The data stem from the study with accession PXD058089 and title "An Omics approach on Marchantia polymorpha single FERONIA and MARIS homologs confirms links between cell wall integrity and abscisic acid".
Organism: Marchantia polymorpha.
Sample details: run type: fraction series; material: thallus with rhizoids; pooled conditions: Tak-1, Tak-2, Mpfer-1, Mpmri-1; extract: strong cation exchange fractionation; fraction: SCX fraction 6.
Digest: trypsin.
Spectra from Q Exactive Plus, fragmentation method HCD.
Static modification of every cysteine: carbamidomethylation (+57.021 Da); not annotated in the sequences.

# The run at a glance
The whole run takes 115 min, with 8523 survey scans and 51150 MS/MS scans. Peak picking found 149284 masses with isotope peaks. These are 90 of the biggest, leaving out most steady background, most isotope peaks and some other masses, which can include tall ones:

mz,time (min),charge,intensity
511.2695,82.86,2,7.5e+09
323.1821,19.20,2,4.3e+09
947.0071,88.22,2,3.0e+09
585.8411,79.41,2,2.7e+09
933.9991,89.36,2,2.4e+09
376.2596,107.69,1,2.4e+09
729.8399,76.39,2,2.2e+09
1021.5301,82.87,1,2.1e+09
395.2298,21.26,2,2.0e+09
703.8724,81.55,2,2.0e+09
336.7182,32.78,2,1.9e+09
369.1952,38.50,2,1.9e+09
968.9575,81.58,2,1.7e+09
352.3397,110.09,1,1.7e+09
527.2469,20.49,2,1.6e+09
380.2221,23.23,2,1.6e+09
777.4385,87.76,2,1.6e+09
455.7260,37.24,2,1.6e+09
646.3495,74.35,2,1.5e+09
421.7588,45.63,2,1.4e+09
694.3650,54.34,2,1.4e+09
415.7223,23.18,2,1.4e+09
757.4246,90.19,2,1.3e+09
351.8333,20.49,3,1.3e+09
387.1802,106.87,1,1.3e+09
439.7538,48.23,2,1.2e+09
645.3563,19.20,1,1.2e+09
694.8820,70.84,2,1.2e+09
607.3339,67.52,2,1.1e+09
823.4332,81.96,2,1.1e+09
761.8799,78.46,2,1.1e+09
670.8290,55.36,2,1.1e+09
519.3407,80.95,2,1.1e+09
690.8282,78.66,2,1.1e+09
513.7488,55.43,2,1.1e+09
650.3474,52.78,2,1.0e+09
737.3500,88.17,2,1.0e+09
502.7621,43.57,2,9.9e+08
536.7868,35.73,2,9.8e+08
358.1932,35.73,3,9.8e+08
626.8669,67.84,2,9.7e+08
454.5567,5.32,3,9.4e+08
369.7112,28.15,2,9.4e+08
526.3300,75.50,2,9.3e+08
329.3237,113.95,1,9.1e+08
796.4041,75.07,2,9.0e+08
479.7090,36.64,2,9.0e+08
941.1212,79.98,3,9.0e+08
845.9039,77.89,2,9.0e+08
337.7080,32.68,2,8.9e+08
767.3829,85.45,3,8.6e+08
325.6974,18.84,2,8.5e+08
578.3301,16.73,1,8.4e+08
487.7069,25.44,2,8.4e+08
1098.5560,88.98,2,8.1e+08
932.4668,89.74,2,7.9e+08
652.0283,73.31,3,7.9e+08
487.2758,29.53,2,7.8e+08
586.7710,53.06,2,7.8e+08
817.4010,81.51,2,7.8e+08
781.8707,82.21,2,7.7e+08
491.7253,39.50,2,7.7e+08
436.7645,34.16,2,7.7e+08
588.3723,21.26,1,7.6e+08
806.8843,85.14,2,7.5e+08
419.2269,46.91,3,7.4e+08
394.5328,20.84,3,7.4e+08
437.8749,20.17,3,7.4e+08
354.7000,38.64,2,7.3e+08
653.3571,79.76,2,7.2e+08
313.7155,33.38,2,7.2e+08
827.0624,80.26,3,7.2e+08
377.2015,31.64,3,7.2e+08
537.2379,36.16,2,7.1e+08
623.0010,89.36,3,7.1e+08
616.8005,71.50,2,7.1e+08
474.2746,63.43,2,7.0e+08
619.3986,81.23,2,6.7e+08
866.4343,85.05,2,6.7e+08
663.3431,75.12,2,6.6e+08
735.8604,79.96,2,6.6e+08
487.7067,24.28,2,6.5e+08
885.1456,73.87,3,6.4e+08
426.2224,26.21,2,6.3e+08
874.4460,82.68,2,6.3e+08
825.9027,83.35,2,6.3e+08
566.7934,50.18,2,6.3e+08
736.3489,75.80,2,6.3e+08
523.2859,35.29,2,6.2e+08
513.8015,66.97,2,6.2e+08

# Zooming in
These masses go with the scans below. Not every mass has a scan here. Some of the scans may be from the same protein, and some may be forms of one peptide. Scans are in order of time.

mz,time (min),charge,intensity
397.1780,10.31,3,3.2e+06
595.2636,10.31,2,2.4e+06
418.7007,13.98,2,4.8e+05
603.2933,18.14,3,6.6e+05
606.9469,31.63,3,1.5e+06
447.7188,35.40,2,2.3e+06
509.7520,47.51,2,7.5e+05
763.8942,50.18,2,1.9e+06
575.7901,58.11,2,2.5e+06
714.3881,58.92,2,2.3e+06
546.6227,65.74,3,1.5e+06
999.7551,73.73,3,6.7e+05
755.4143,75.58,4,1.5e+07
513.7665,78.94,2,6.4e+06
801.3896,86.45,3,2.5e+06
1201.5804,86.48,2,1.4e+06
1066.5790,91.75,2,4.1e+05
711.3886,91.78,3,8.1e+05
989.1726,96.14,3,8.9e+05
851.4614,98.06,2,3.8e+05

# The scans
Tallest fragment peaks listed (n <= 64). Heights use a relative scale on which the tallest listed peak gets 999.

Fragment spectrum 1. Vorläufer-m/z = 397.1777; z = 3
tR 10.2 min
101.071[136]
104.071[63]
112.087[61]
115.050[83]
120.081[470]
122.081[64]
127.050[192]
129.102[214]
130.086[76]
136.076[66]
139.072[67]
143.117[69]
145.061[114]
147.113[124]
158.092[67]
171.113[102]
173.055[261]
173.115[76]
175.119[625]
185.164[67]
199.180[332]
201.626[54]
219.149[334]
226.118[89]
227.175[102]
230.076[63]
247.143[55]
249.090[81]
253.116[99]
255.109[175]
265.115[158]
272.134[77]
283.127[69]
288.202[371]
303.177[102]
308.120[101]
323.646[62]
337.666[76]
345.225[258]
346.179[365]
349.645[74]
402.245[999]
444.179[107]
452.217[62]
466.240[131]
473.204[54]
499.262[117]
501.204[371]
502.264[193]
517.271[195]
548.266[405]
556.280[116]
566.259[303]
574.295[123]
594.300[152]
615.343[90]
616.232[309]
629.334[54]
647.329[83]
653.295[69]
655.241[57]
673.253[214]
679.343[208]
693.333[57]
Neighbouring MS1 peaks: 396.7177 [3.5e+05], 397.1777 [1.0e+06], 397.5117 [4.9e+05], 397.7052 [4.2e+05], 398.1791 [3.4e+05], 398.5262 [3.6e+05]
Candidate: DRDGGDGDGGLR
Match probability: 99%
Competing matches: nothing close
From: 1,3-beta-glucan synthase (Mp_3g24830, A0AAF6B4H1)
Fragment matches: [(112.09, "R-17 immonium"), (115.05, "internal-GG"), (143.12, "internal-GL-28"), (145.06, "internal-DG-28"), (158.09, "y1-17"), (171.11, "internal-GL"), (173.06, "internal-DG"), (173.12, "y3^2+"), (175.12, "y1"), (201.63, "y4^2+"), (230.08, "internal-DGG"), (255.11, "b2-17"), (272.13, "b2"), (288.20, "y2"), (345.23, "y3"), (402.25, "y4"), (444.18, "b4"), (499.26, "y5-18"), (501.20, "b5"), (517.27, "y5"), (556.28, "y6-18"), (574.30, "y6"), (616.23, "b6"), (655.24, "b7-18"), (673.25, "b7")]

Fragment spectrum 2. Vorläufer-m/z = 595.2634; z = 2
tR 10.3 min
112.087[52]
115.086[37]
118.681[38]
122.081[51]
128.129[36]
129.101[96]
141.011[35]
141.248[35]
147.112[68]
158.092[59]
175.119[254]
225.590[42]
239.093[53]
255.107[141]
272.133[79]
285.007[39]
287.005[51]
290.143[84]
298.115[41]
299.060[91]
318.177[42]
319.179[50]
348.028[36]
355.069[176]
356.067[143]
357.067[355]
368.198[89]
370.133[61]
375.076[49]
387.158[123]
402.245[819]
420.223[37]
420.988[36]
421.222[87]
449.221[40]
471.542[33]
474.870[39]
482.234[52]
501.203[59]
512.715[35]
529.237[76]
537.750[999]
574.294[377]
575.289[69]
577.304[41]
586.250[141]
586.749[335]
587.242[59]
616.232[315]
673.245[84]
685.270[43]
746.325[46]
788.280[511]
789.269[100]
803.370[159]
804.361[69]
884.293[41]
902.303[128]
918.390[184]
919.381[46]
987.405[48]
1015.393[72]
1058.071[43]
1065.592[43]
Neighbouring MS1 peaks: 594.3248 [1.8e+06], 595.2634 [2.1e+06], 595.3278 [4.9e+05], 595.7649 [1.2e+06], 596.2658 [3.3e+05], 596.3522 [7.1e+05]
The same neutral mass as scan 1, at another charge and at about the same time. Recurring here: that scan's b2, b5, b6, y1, y4 and y6.
Candidate: DRDGGDGDGGLR
Match probability: 99%
Competing matches: nothing close
From: 1,3-beta-glucan synthase (Mp_3g24830, A0AAF6B4H1)
Fragment matches: [(112.09, "R-17 immonium"), (158.09, "y1-17"), (175.12, "y1"), (255.11, "b2-17"), (272.13, "b2"), (370.13, "b3-17"), (387.16, "b3"), (402.25, "y4"), (501.20, "b5"), (529.24, "y11-17^2+"), (537.75, "y11^2+"), (574.29, "y6"), (586.75, "parent-17^2+"), (616.23, "b6"), (788.28, "b8"), (803.37, "y9"), (918.39, "y10")]

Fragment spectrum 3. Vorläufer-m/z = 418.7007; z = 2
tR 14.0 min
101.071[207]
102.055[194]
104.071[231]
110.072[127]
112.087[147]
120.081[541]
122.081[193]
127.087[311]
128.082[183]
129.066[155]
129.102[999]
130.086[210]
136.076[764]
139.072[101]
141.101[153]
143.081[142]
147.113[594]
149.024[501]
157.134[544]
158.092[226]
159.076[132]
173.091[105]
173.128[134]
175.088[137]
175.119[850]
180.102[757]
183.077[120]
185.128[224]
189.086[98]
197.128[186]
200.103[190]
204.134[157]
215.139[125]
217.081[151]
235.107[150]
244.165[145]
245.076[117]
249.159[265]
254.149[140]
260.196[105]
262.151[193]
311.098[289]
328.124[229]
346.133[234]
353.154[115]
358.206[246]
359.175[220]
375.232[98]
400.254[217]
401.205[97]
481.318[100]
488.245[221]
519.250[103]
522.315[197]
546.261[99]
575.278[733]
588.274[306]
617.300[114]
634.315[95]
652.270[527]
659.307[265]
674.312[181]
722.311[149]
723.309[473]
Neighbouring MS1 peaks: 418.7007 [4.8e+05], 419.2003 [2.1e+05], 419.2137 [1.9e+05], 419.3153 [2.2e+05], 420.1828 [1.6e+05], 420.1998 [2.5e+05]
Candidate: IASEM[Oxidation]NR
Match probability: 95%
Competing matches: nothing close
From: Conserved oligomeric Golgi complex subunit 2 (AXG93_2852s1110, A0A176WM95)
Fragment matches: [(102.06, "E immonium"), (112.09, "R-17 immonium"), (157.13, "a2"), (158.09, "y1-17"), (175.12, "y1"), (185.13, "b2"), (244.17, "a3"), (254.15, "b3-18"), (353.15, "y6-18^2+"), (401.21, "b4"), (588.27, "y5-64"), (652.27, "y5"), (659.31, "y6-64"), (723.31, "y6")]

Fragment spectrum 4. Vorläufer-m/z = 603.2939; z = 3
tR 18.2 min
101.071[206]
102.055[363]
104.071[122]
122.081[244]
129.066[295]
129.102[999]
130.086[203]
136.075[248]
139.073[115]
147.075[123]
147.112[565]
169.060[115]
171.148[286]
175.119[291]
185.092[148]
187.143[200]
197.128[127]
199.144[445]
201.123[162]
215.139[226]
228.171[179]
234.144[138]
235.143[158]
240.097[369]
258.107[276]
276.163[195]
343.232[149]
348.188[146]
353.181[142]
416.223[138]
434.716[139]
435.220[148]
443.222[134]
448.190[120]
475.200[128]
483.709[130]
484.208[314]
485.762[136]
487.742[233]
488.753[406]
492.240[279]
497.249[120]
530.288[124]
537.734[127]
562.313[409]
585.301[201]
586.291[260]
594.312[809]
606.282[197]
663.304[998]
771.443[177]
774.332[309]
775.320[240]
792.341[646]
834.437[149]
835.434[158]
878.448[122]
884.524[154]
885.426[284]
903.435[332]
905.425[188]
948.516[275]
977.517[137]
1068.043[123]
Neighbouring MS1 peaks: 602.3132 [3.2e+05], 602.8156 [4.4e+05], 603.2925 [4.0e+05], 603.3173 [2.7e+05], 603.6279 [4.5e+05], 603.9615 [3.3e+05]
Candidate: VKESQTETIEGNGSNSK
Match probability: 99%
Competing matches: nothing close
From: IAA-alanine resistance protein 1 (Mp_1g09970, A0AAF6ANG9)
Fragment matches: [(101.07, "Q immonium"), (102.06, "E immonium"), (129.10, "y1-18"), (130.09, "y1-17"), (147.11, "y1"), (228.17, "b2"), (234.14, "y2"), (348.19, "y3"), (435.22, "y4"), (443.22, "b8-18^2+"), (492.24, "y5"), (606.28, "y6"), (663.30, "y7"), (774.33, "y8-18"), (775.32, "y8-17"), (792.34, "y8"), (885.43, "b8-18"), (903.44, "b8"), (905.43, "y9")]

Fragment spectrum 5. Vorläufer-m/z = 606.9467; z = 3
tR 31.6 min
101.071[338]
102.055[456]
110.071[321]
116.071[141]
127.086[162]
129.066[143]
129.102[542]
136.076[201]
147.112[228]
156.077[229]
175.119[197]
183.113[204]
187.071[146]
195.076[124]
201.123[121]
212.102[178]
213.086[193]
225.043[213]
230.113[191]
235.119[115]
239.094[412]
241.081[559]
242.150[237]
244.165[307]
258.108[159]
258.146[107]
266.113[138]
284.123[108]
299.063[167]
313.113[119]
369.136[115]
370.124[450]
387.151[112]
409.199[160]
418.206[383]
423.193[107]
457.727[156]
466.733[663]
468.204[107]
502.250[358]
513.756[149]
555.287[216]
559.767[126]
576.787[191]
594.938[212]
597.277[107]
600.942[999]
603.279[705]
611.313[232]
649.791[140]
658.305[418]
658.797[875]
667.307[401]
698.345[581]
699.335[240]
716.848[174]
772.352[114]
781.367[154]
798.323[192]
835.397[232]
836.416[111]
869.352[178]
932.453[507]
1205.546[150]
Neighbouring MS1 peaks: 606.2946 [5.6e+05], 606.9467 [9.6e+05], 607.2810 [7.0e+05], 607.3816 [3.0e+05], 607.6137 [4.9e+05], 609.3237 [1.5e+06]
Candidate: QEEVQSDAPHSYTTAR
Match probability: 99%
Competing matches: nothing close
From: DNA replication licensing factor MCM7 (MCM7, A0A176WEM4)
Fragment matches: [(101.07, "a1"), (102.06, "E immonium"), (110.07, "H immonium"), (136.08, "Y immonium"), (175.12, "y1"), (187.07, "internal-DA"), (230.11, "a2"), (235.12, "internal-PH"), (241.08, "b2-17"), (258.11, "b2"), (284.12, "internal-DAP"), (369.14, "b3-18"), (370.12, "b3-17"), (387.15, "b3"), (409.20, "y7-18^2+"), (418.21, "y7^2+"), (457.73, "y8-18^2+"), (466.73, "y8^2+"), (468.20, "b4-18"), (502.25, "y9^2+"), (559.77, "y10^2+"), (600.94, "parent-18^3+"), (603.28, "y11^2+"), (611.31, "y5"), (658.31, "y12-18^2+"), (658.80, "y12-17^2+"), (667.31, "y12^2+"), (698.35, "y6"), (716.85, "y13^2+"), (772.35, "y14-18^2+"), (781.37, "y14^2+"), (798.32, "b7-18"), (835.40, "y7"), (869.35, "b8-18"), (932.45, "y8"), (1205.55, "y11")]

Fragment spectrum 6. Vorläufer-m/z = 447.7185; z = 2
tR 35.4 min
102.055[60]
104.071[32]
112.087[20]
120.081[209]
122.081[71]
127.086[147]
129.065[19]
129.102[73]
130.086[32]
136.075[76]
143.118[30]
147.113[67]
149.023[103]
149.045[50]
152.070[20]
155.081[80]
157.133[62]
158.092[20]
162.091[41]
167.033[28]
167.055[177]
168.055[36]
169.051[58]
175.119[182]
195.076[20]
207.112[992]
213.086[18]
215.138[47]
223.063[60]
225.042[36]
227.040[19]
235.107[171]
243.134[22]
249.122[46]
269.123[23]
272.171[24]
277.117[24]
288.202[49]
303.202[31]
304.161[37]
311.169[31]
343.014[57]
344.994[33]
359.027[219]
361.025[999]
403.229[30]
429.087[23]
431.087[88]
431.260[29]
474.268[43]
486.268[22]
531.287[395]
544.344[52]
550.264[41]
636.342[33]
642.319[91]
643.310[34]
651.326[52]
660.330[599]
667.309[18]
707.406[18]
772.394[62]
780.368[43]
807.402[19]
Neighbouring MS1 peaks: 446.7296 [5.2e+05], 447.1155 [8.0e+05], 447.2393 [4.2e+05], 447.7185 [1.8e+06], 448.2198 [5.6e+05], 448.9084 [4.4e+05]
Candidate: SFEGGLER
Match probability: 99%
Competing matches: nothing close
From: Conserved oligomeric Golgi complex subunit 2 (AXG93_2852s1110, A0A176WM95)
Fragment matches: [(102.06, "E immonium"), (112.09, "R-17 immonium"), (120.08, "F immonium"), (158.09, "y1-17"), (175.12, "y1"), (207.11, "a2"), (215.14, "internal-LE-28"), (235.11, "b2"), (243.13, "internal-LE"), (249.12, "internal-FE-28"), (277.12, "internal-FE"), (304.16, "y2"), (474.27, "y4"), (531.29, "y5"), (642.32, "y6-18"), (660.33, "y6"), (807.40, "y7")]

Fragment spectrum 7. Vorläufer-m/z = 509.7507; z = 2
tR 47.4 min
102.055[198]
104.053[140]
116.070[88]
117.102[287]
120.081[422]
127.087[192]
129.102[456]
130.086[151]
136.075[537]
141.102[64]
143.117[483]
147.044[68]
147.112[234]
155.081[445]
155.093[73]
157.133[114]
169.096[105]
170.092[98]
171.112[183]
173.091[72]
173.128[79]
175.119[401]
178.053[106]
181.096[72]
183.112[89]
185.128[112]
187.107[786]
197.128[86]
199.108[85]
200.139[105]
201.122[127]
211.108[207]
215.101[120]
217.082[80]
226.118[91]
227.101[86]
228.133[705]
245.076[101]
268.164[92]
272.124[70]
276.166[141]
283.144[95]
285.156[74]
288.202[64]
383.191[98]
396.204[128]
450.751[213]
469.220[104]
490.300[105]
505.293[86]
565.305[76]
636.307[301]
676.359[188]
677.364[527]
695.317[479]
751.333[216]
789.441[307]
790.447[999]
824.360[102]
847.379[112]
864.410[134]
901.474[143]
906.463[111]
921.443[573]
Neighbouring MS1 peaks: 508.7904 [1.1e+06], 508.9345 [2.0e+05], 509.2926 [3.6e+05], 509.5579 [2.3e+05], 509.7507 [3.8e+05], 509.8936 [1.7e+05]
Candidate: PGLDFQGER
Match probability: 98%
Competing matches: nothing close
From: DNA replication licensing factor MCM7 (MCM7, A0A176WEM4)
Fragment matches: [(102.06, "E immonium"), (120.08, "F immonium"), (127.09, "a2"), (155.08, "b2"), (175.12, "y1"), (268.16, "b3"), (383.19, "b4"), (636.31, "y5"), (751.33, "y6"), (864.41, "y7"), (921.44, "y8")]

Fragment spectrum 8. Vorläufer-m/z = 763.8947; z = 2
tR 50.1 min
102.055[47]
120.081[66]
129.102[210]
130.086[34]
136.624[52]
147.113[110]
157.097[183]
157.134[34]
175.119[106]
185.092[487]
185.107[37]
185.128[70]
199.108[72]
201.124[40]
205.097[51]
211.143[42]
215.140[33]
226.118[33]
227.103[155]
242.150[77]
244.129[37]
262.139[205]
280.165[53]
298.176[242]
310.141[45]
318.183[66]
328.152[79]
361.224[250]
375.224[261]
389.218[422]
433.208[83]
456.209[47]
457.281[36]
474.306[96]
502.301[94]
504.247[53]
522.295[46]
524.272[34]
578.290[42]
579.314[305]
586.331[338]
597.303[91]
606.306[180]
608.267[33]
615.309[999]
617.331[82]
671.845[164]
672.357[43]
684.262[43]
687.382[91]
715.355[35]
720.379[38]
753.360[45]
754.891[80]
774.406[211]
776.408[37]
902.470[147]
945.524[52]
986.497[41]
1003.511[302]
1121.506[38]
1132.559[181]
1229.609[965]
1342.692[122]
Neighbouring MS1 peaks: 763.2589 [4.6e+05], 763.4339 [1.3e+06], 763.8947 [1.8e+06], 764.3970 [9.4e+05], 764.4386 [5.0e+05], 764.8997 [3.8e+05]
Candidate: SPLPETQSTPGSGIR
Match probability: 99%
Competing matches: nothing close
From: 1,3-beta-glucan synthase (Mp_3g24830, A0AAF6B4H1)
Fragment matches: [(102.06, "E immonium"), (157.10, "a2"), (175.12, "y1"), (185.09, "b2"), (199.11, "internal-TP"), (211.14, "internal-PL"), (227.10, "internal-PE"), (280.17, "b3-18"), (298.18, "b3"), (310.14, "internal-PET-18"), (328.15, "internal-PET"), (456.21, "internal-PETQ"), (524.27, "b5"), (586.33, "y6"), (606.31, "y12-18^2+"), (615.31, "y12^2+"), (671.85, "y13^2+"), (687.38, "y7"), (720.38, "y14^2+"), (754.89, "parent-18^2+"), (774.41, "y8"), (902.47, "y9"), (986.50, "y10-17"), (1003.51, "y10"), (1132.56, "y11"), (1229.61, "y12"), (1342.69, "y13")]

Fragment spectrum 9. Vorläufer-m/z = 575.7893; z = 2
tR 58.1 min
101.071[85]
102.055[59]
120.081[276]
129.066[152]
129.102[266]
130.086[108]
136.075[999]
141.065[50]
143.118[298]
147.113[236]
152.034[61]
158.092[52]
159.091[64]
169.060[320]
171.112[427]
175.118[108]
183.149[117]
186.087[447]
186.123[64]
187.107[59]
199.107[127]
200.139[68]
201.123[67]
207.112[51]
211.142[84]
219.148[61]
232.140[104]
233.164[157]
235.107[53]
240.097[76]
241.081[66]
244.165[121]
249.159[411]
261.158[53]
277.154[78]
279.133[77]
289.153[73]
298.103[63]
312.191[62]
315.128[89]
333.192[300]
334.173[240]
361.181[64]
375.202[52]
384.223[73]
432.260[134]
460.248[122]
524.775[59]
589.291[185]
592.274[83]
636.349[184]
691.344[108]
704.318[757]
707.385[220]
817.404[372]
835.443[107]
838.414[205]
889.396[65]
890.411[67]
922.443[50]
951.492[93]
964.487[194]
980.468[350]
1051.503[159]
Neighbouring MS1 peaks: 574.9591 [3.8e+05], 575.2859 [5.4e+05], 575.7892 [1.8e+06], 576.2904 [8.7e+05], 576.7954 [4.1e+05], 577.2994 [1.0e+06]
Candidate: VAYIDEVEGR
Match probability: 99%
Competing matches: nothing close
From: 1,3-beta-glucan synthase (Mp_3g24830, A0AAF6B4H1)
Fragment matches: [(102.06, "E immonium"), (136.08, "Y immonium"), (143.12, "a2"), (158.09, "y1-17"), (171.11, "b2"), (175.12, "y1"), (207.11, "internal-AY-28"), (232.14, "y2"), (235.11, "internal-AY"), (249.16, "internal-YI-28"), (277.15, "internal-YI"), (334.17, "b3"), (361.18, "y3"), (460.25, "y4"), (589.29, "y5"), (704.32, "y6"), (817.40, "y7"), (980.47, "y8"), (1051.50, "y9")]

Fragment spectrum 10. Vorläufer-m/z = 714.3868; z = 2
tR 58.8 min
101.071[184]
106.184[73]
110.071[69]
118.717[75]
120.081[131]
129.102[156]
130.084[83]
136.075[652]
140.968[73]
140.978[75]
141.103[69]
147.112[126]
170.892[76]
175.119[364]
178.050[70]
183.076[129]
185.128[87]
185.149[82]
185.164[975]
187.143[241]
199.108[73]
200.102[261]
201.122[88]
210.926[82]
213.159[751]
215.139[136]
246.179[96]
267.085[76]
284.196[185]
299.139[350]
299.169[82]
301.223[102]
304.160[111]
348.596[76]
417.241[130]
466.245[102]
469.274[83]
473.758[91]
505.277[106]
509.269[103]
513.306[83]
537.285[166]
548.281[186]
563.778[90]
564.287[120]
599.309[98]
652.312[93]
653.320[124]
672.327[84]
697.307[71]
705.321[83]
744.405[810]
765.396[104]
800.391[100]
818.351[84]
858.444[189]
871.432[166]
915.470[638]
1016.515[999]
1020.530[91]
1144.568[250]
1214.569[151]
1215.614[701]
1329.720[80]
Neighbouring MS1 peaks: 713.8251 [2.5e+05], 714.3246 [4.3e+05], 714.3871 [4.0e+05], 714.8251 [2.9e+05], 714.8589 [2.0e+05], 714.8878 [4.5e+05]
Candidate: VIAQTGNPVMIER
Match probability: 99%
Competing matches: nothing close
From: J domain-containing protein (Mp_1g04600, A0AAF6ALH9)
Fragment matches: [(101.07, "Q immonium"), (175.12, "y1"), (185.13, "internal-IA"), (185.16, "a2"), (200.10, "internal-AQ"), (213.16, "b2"), (284.20, "b3"), (304.16, "y2"), (417.24, "y3"), (513.31, "b5"), (548.28, "y4"), (563.78, "y10-18^2+"), (599.31, "y11-18^2+"), (744.41, "y6"), (858.44, "y7"), (915.47, "y8"), (1016.52, "y9"), (1144.57, "y10"), (1215.61, "y11")]

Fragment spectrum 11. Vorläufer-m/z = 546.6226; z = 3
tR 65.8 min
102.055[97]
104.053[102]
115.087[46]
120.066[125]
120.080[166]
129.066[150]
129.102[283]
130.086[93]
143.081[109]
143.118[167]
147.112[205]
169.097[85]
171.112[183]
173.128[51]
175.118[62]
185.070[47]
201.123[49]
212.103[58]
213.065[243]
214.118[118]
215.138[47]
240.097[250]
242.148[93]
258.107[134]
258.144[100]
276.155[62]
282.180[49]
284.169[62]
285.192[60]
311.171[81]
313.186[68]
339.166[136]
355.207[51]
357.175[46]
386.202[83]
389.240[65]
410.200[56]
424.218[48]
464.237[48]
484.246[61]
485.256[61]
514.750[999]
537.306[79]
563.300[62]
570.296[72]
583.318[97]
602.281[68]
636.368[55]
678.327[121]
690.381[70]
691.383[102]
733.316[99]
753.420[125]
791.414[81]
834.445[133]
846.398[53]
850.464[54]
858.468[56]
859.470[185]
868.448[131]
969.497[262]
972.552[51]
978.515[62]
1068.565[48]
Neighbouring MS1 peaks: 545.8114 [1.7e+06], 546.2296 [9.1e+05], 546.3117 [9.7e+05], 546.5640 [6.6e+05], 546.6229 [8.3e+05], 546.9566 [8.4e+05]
Candidate: EQVAAAVTDGLVEAHK
Match probability: 99%
Competing matches: nothing close
From: SDE2-like domain-containing protein (Mp_4g02850, A0AAF6B5N1)
Fragment matches: [(102.06, "a1"), (129.10, "y1-18"), (130.09, "y1-17"), (147.11, "y1"), (214.12, "internal-AAA"), (240.10, "b2-18"), (242.15, "internal-VAA"), (258.11, "b2"), (284.17, "y2"), (313.19, "internal-VAAA"), (339.17, "b3-18"), (355.21, "y3"), (357.18, "b3"), (410.20, "b4-18"), (484.25, "y4"), (485.26, "y9^2+"), (583.32, "y5"), (753.42, "y7"), (868.45, "y8"), (969.50, "y9"), (1068.57, "y10")]

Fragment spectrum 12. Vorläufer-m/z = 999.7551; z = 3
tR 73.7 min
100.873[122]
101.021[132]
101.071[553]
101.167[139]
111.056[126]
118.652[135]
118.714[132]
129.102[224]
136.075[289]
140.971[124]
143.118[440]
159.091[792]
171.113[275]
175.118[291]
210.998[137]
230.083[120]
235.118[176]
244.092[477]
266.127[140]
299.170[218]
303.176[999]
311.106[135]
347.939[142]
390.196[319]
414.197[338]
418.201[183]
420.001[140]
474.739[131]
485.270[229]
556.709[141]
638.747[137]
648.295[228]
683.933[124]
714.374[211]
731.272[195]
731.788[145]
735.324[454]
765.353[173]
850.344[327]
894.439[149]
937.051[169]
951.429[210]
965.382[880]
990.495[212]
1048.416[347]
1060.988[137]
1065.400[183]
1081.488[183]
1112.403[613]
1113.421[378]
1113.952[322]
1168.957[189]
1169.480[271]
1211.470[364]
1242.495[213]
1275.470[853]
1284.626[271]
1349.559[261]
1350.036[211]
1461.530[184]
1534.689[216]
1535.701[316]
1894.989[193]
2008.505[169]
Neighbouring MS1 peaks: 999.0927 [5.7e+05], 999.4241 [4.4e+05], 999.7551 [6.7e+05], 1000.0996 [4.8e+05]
Candidate: GLQDVEQ[Deamidated]PHSSGVEAWYM[Oxidation]DDSTEDQR as its M+1 isotope
Match probability: 90%
Competing matches: nothing close
From: Acireductone dioxygenase (AXG93_3457s1090, A0A176W134)
Fragment matches: [(101.07, "Q immonium"), (136.08, "Y immonium"), (143.12, "a2"), (159.09, "W immonium"), (171.11, "b2"), (175.12, "y1"), (235.12, "internal-PH"), (244.09, "internal-QD"), (299.17, "b3"), (303.18, "y2"), (311.11, "internal-YM[Oxidation]"), (414.20, "b4"), (418.20, "y3"), (556.71, "y9^2+"), (648.30, "y5"), (731.27, "y11^2+"), (735.32, "y6"), (850.34, "y7"), (965.38, "y8"), (1048.42, "y9-64"), (1112.40, "y9"), (1168.96, "y20-18^2+"), (1169.48, "y20-17^2+"), (1211.47, "y10-64"), (1242.50, "y21^2+"), (1275.47, "y10"), (1349.56, "y23^2+"), (1461.53, "y11"), (1535.70, "b15")]

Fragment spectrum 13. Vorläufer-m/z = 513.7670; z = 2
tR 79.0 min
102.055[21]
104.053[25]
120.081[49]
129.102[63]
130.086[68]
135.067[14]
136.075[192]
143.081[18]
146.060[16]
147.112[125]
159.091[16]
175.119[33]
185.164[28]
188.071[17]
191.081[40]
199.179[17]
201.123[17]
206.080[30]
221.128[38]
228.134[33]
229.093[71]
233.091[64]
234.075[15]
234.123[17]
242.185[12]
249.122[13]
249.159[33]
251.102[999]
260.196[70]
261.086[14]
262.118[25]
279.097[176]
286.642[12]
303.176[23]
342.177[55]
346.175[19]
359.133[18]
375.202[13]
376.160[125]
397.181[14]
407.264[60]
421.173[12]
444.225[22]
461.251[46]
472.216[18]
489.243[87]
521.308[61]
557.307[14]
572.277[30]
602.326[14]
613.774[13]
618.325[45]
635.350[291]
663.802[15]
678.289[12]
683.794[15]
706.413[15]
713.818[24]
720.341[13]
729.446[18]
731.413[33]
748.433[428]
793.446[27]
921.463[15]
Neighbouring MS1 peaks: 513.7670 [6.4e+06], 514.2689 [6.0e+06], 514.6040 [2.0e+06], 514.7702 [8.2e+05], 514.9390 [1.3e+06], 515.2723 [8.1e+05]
Candidate: DYINNFLK
Match probability: 99%
Competing matches: nothing close
From: Acireductone dioxygenase (AXG93_3457s1090, A0A176W134)
Fragment matches: [(120.08, "F immonium"), (129.10, "y1-18"), (130.09, "y1-17"), (136.08, "Y immonium"), (147.11, "y1"), (228.13, "internal-IN"), (229.09, "internal-NN"), (234.12, "internal-NF-28"), (242.19, "y2-18"), (251.10, "a2"), (260.20, "y2"), (261.09, "b2-18"), (262.12, "internal-NF"), (279.10, "b2"), (342.18, "internal-INN"), (375.20, "internal-NFL"), (376.16, "internal-NNF"), (407.26, "y3"), (489.24, "internal-INNF"), (521.31, "y4"), (618.33, "y5-17"), (635.35, "y5"), (731.41, "y6-17"), (748.43, "y6")]

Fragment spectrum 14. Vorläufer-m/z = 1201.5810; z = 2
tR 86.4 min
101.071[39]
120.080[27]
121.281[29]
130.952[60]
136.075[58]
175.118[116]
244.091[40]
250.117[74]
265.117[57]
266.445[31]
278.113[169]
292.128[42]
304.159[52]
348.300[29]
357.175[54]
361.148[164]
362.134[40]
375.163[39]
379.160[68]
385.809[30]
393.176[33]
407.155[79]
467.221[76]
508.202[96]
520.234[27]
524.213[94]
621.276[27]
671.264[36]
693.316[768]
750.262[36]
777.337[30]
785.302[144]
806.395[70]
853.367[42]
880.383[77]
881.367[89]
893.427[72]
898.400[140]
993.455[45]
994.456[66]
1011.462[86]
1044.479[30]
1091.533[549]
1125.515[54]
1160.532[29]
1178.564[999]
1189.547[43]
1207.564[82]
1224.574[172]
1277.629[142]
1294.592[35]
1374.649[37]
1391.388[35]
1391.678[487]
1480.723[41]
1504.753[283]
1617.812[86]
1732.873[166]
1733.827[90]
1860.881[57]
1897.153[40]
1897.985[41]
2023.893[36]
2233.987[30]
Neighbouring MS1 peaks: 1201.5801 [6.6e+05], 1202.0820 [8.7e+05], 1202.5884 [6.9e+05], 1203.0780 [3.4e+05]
Candidate: NYTYQDIINVSPTSLPEYER
Match probability: 99%
Competing matches: nothing close
From: Acireductone dioxygenase (AXG93_3457s1090, A0A176W134)
Fragment matches: [(101.07, "Q immonium"), (136.08, "Y immonium"), (175.12, "y1"), (244.09, "internal-QD"), (250.12, "a2"), (265.12, "internal-YT"), (278.11, "b2"), (292.13, "internal-YQ"), (304.16, "y2"), (357.18, "internal-QDI"), (361.15, "b3-18"), (362.13, "b3-17"), (375.16, "internal-TYQ-18"), (379.16, "b3"), (393.18, "internal-TYQ"), (407.16, "internal-YQD"), (467.22, "y3"), (508.20, "internal-TYQD"), (520.23, "internal-YQDI"), (524.21, "b4-18"), (693.32, "y5"), (785.30, "b6"), (806.40, "y6"), (880.38, "b7-18"), (881.37, "b7-17"), (893.43, "y7"), (898.40, "b7"), (993.46, "b8-18"), (994.46, "b8-17"), (1011.46, "b8"), (1091.53, "y9"), (1125.52, "b9"), (1178.56, "y10"), (1207.56, "b10-17"), (1224.57, "b10"), (1277.63, "y11"), (1294.59, "b11-17"), (1374.65, "y12-17"), (1391.68, "y12"), (1504.75, "y13"), (1732.87, "y15")]

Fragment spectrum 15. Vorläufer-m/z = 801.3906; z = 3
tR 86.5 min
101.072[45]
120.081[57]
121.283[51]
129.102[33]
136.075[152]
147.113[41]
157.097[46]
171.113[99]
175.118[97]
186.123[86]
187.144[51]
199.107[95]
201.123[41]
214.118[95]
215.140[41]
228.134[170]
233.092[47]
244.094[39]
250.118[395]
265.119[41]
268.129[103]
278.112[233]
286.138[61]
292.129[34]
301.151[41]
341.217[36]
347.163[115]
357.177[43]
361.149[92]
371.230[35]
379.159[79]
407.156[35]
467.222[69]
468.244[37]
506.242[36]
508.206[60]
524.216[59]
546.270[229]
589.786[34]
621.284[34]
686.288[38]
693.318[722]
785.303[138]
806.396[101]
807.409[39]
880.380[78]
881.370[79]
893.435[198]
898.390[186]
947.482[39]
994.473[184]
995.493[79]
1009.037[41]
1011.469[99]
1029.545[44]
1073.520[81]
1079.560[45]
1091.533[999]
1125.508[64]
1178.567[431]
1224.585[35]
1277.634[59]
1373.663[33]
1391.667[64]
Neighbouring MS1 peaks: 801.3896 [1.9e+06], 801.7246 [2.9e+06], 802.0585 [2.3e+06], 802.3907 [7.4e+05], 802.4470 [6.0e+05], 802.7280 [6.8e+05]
Same neutral mass as scan 14, at another charge and at about the same time. Shared peaks include scan 14's y3, y5, y6, y7, y9, y10, y11 and y12.
Candidate: NYTYQDIINVSPTSLPEYER
Match probability: 99%
Competing matches: nothing close
From: Acireductone dioxygenase (AXG93_3457s1090, A0A176W134)
Fragment matches: [(101.07, "Q immonium"), (136.08, "Y immonium"), (171.11, "internal-PT-28"), (175.12, "y1"), (186.12, "internal-NV-28"), (199.11, "internal-PT"), (201.12, "internal-SL"), (214.12, "internal-NV"), (228.13, "internal-IN"), (244.09, "internal-QD"), (250.12, "a2"), (265.12, "internal-YT"), (268.13, "internal-SPT-18"), (278.11, "b2"), (286.14, "internal-SPT"), (292.13, "internal-YQ"), (301.15, "internal-NVS"), (341.22, "internal-IIN"), (347.16, "y5^2+"), (357.18, "internal-QDI"), (361.15, "b3-18"), (379.16, "b3"), (407.16, "internal-YQD"), (467.22, "y3"), (524.22, "b4-18"), (546.27, "y9^2+"), (589.79, "y10^2+"), (693.32, "y5"), (785.30, "b6"), (806.40, "y6"), (880.38, "b7-18"), (881.37, "b7-17"), (893.44, "y7"), (898.39, "b7"), (994.47, "y8"), (1011.47, "b8"), (1073.52, "y9-18"), (1091.53, "y9"), (1125.51, "b9"), (1178.57, "y10"), (1224.59, "b10"), (1277.63, "y11"), (1373.66, "y12-18"), (1391.67, "y12")]

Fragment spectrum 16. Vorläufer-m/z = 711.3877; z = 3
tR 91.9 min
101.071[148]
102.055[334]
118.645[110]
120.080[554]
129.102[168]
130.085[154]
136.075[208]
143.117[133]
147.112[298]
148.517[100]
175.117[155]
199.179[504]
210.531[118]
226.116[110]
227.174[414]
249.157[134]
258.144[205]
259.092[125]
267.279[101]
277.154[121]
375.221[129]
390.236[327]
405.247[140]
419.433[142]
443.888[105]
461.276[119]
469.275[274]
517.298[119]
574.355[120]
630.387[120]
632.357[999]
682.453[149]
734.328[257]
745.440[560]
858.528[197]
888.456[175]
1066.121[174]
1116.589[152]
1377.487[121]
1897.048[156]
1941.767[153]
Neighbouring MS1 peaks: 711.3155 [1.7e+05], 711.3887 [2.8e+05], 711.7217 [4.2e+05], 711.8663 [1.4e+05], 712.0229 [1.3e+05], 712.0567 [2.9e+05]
Candidate: IIYLAQDAQEELLGTVVEK
Match probability: 90%
Competing matches: nothing close
From: Conserved oligomeric Golgi complex subunit 2 (AXG93_2852s1110, A0A176WM95)
Fragment matches: [(101.07, "Q immonium"), (102.06, "E immonium"), (129.10, "y1-18"), (130.09, "y1-17"), (136.08, "Y immonium"), (147.11, "y1"), (199.18, "a2"), (227.17, "b2"), (249.16, "internal-IY-28"), (258.14, "y2-18"), (259.09, "internal-EE"), (277.15, "internal-IY"), (375.22, "y3"), (390.24, "b3"), (461.28, "internal-IYLA"), (574.36, "b5"), (632.36, "y6"), (745.44, "y7"), (858.53, "y8")]

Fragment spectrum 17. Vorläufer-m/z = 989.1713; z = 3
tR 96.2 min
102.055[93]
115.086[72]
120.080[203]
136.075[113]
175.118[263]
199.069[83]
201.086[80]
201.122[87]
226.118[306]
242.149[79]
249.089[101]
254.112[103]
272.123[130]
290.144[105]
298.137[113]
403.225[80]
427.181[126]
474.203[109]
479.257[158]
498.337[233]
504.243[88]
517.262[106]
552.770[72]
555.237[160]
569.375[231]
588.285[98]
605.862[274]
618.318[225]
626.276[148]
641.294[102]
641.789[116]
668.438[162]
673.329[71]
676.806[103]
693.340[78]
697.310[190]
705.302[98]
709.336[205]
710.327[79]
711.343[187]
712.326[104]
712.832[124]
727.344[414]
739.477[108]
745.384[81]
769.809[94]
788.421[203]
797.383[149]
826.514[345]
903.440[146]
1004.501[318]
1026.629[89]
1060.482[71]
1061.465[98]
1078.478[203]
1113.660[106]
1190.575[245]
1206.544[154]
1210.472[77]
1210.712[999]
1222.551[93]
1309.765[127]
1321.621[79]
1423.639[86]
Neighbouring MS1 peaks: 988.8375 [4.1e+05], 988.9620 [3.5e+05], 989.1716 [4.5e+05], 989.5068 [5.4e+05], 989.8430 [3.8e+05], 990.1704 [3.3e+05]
Candidate: TFTTANNNDVFDSEVVPSSLSAVAPILR as its M+1 isotope
Match probability: 90%
Competing matches: nothing close
From: 1,3-beta-glucan synthase (Mp_3g24830, A0AAF6B4H1)
Fragment matches: [(102.06, "E immonium"), (120.08, "F immonium"), (175.12, "y1"), (242.15, "internal-AVA"), (254.11, "internal-PSS-18"), (272.12, "internal-PSS"), (498.34, "y4"), (504.24, "b5-18"), (569.38, "y5"), (605.86, "y12^2+"), (668.44, "y6"), (739.48, "y7"), (826.51, "y8"), (1026.63, "y10"), (1078.48, "b10"), (1113.66, "y11"), (1210.71, "y12"), (1309.77, "y13")]

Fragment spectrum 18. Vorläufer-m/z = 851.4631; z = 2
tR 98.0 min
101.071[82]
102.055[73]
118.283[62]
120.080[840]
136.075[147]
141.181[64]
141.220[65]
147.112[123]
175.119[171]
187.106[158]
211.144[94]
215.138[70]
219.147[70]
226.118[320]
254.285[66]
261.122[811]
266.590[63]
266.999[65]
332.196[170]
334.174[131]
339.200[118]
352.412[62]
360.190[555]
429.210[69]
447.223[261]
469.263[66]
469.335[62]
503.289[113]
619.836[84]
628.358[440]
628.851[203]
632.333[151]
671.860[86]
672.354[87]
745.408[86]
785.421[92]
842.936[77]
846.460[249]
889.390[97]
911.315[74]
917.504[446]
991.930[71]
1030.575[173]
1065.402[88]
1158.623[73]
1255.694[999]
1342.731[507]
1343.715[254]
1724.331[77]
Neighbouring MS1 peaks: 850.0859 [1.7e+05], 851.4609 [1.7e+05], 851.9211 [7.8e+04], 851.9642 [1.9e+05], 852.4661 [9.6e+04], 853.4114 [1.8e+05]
Candidate: [Acetyl]-AFVSPQLATLEQSLR
Match probability: 99%
Competing matches: nothing close
From: RAB6-interacting golgin (Mp_6g18680, A0AAF6BTI6)
Fragment matches: [(101.07, "Q immonium"), (102.06, "E immonium"), (120.08, "F immonium"), (175.12, "y1"), (187.11, "internal-VS"), (215.14, "internal-TL"), (226.12, "internal-PQ"), (261.12, "b2"), (332.20, "a3"), (334.17, "internal-FVS"), (339.20, "internal-PQL"), (360.19, "b3"), (429.21, "b4-18"), (447.22, "b4"), (503.29, "y4"), (619.84, "y11-17^2+"), (628.36, "y11^2+"), (632.33, "y5"), (671.86, "y12^2+"), (745.41, "y6"), (785.42, "b7"), (842.94, "parent-17^2+"), (846.46, "y7"), (917.50, "y8"), (1030.58, "y9"), (1255.69, "y11"), (1342.73, "y12")]

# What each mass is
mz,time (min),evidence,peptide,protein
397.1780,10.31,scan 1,DRDGGDGDGGLR,"1,3-beta-glucan synthase (A0AAF6B4H1)"
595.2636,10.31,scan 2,DRDGGDGDGGLR,"1,3-beta-glucan synthase (A0AAF6B4H1)"
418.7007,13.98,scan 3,IASEM[Oxidation]NR,Conserved oligomeric Golgi complex subunit 2 (A0A176WM95)
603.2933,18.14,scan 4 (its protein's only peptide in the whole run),VKESQTETIEGNGSNSK,IAA-alanine resistance protein 1 (A0AAF6ANG9) (rests on one peptide)
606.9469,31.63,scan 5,QEEVQSDAPHSYTTAR,MCM7
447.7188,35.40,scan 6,SFEGGLER,Conserved oligomeric Golgi complex subunit 2 (A0A176WM95)
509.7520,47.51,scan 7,PGLDFQGER,MCM7
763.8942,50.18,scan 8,SPLPETQSTPGSGIR,"1,3-beta-glucan synthase (A0AAF6B4H1)"
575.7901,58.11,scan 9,VAYIDEVEGR,"1,3-beta-glucan synthase (A0AAF6B4H1)"
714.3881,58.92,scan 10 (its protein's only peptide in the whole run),VIAQTGNPVMIER,J domain-containing protein (A0AAF6ALH9) (rests on one peptide)
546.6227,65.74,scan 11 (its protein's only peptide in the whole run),EQVAAAVTDGLVEAHK,SDE2-like domain-containing protein (A0AAF6B5N1) (rests on one peptide)
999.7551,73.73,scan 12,GLQDVEQ[Deamidated]PHSSGVEAWYM[Oxidation]DDSTEDQR as its M+1 isotope,Acireductone dioxygenase (A0A176W134)
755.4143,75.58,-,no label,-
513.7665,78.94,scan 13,DYINNFLK,Acireductone dioxygenase (A0A176W134)
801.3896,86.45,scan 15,NYTYQDIINVSPTSLPEYER,Acireductone dioxygenase (A0A176W134)
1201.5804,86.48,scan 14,NYTYQDIINVSPTSLPEYER,Acireductone dioxygenase (A0A176W134)
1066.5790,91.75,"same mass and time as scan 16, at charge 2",IIYLAQDAQEELLGTVVEK,Conserved oligomeric Golgi complex subunit 2 (A0A176WM95)
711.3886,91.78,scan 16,IIYLAQDAQEELLGTVVEK,Conserved oligomeric Golgi complex subunit 2 (A0A176WM95)
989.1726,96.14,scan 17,TFTTANNNDVFDSEVVPSSLSAVAPILR as its M+1 isotope,"1,3-beta-glucan synthase (A0AAF6B4H1)"
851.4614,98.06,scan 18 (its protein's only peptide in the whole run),[Acetyl]-AFVSPQLATLEQSLR,RAB6-interacting golgin (A0AAF6BTI6) (rests on one peptide)

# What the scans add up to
- Scans 1, 2, 8, 9 and 17: 4 peptides of 1,3-beta-glucan synthase (Mp_3g24830, A0AAF6B4H1). These scans cover residues 22-33, 81-95, 101-128 and 1342-1351 of its 2015 residues.
- Scans 3, 6 and 16: 3 peptides of Conserved oligomeric Golgi complex subunit 2 (AXG93_2852s1110, A0A176WM95). These scans cover residues 236-242, 277-284 and 705-723 of its 820 residues.
- Scans 5 and 7: 2 peptides of DNA replication licensing factor MCM7 (MCM7, A0A176WEM4). These scans cover residues 2-10 and 576-591 of its 709 residues.
- Scans 12, 13, 14 and 15: 3 peptides of Acireductone dioxygenase (AXG93_3457s1090, A0A176W134). These scans cover residues 2-27, 73-92 and 183-190 of its 199 residues.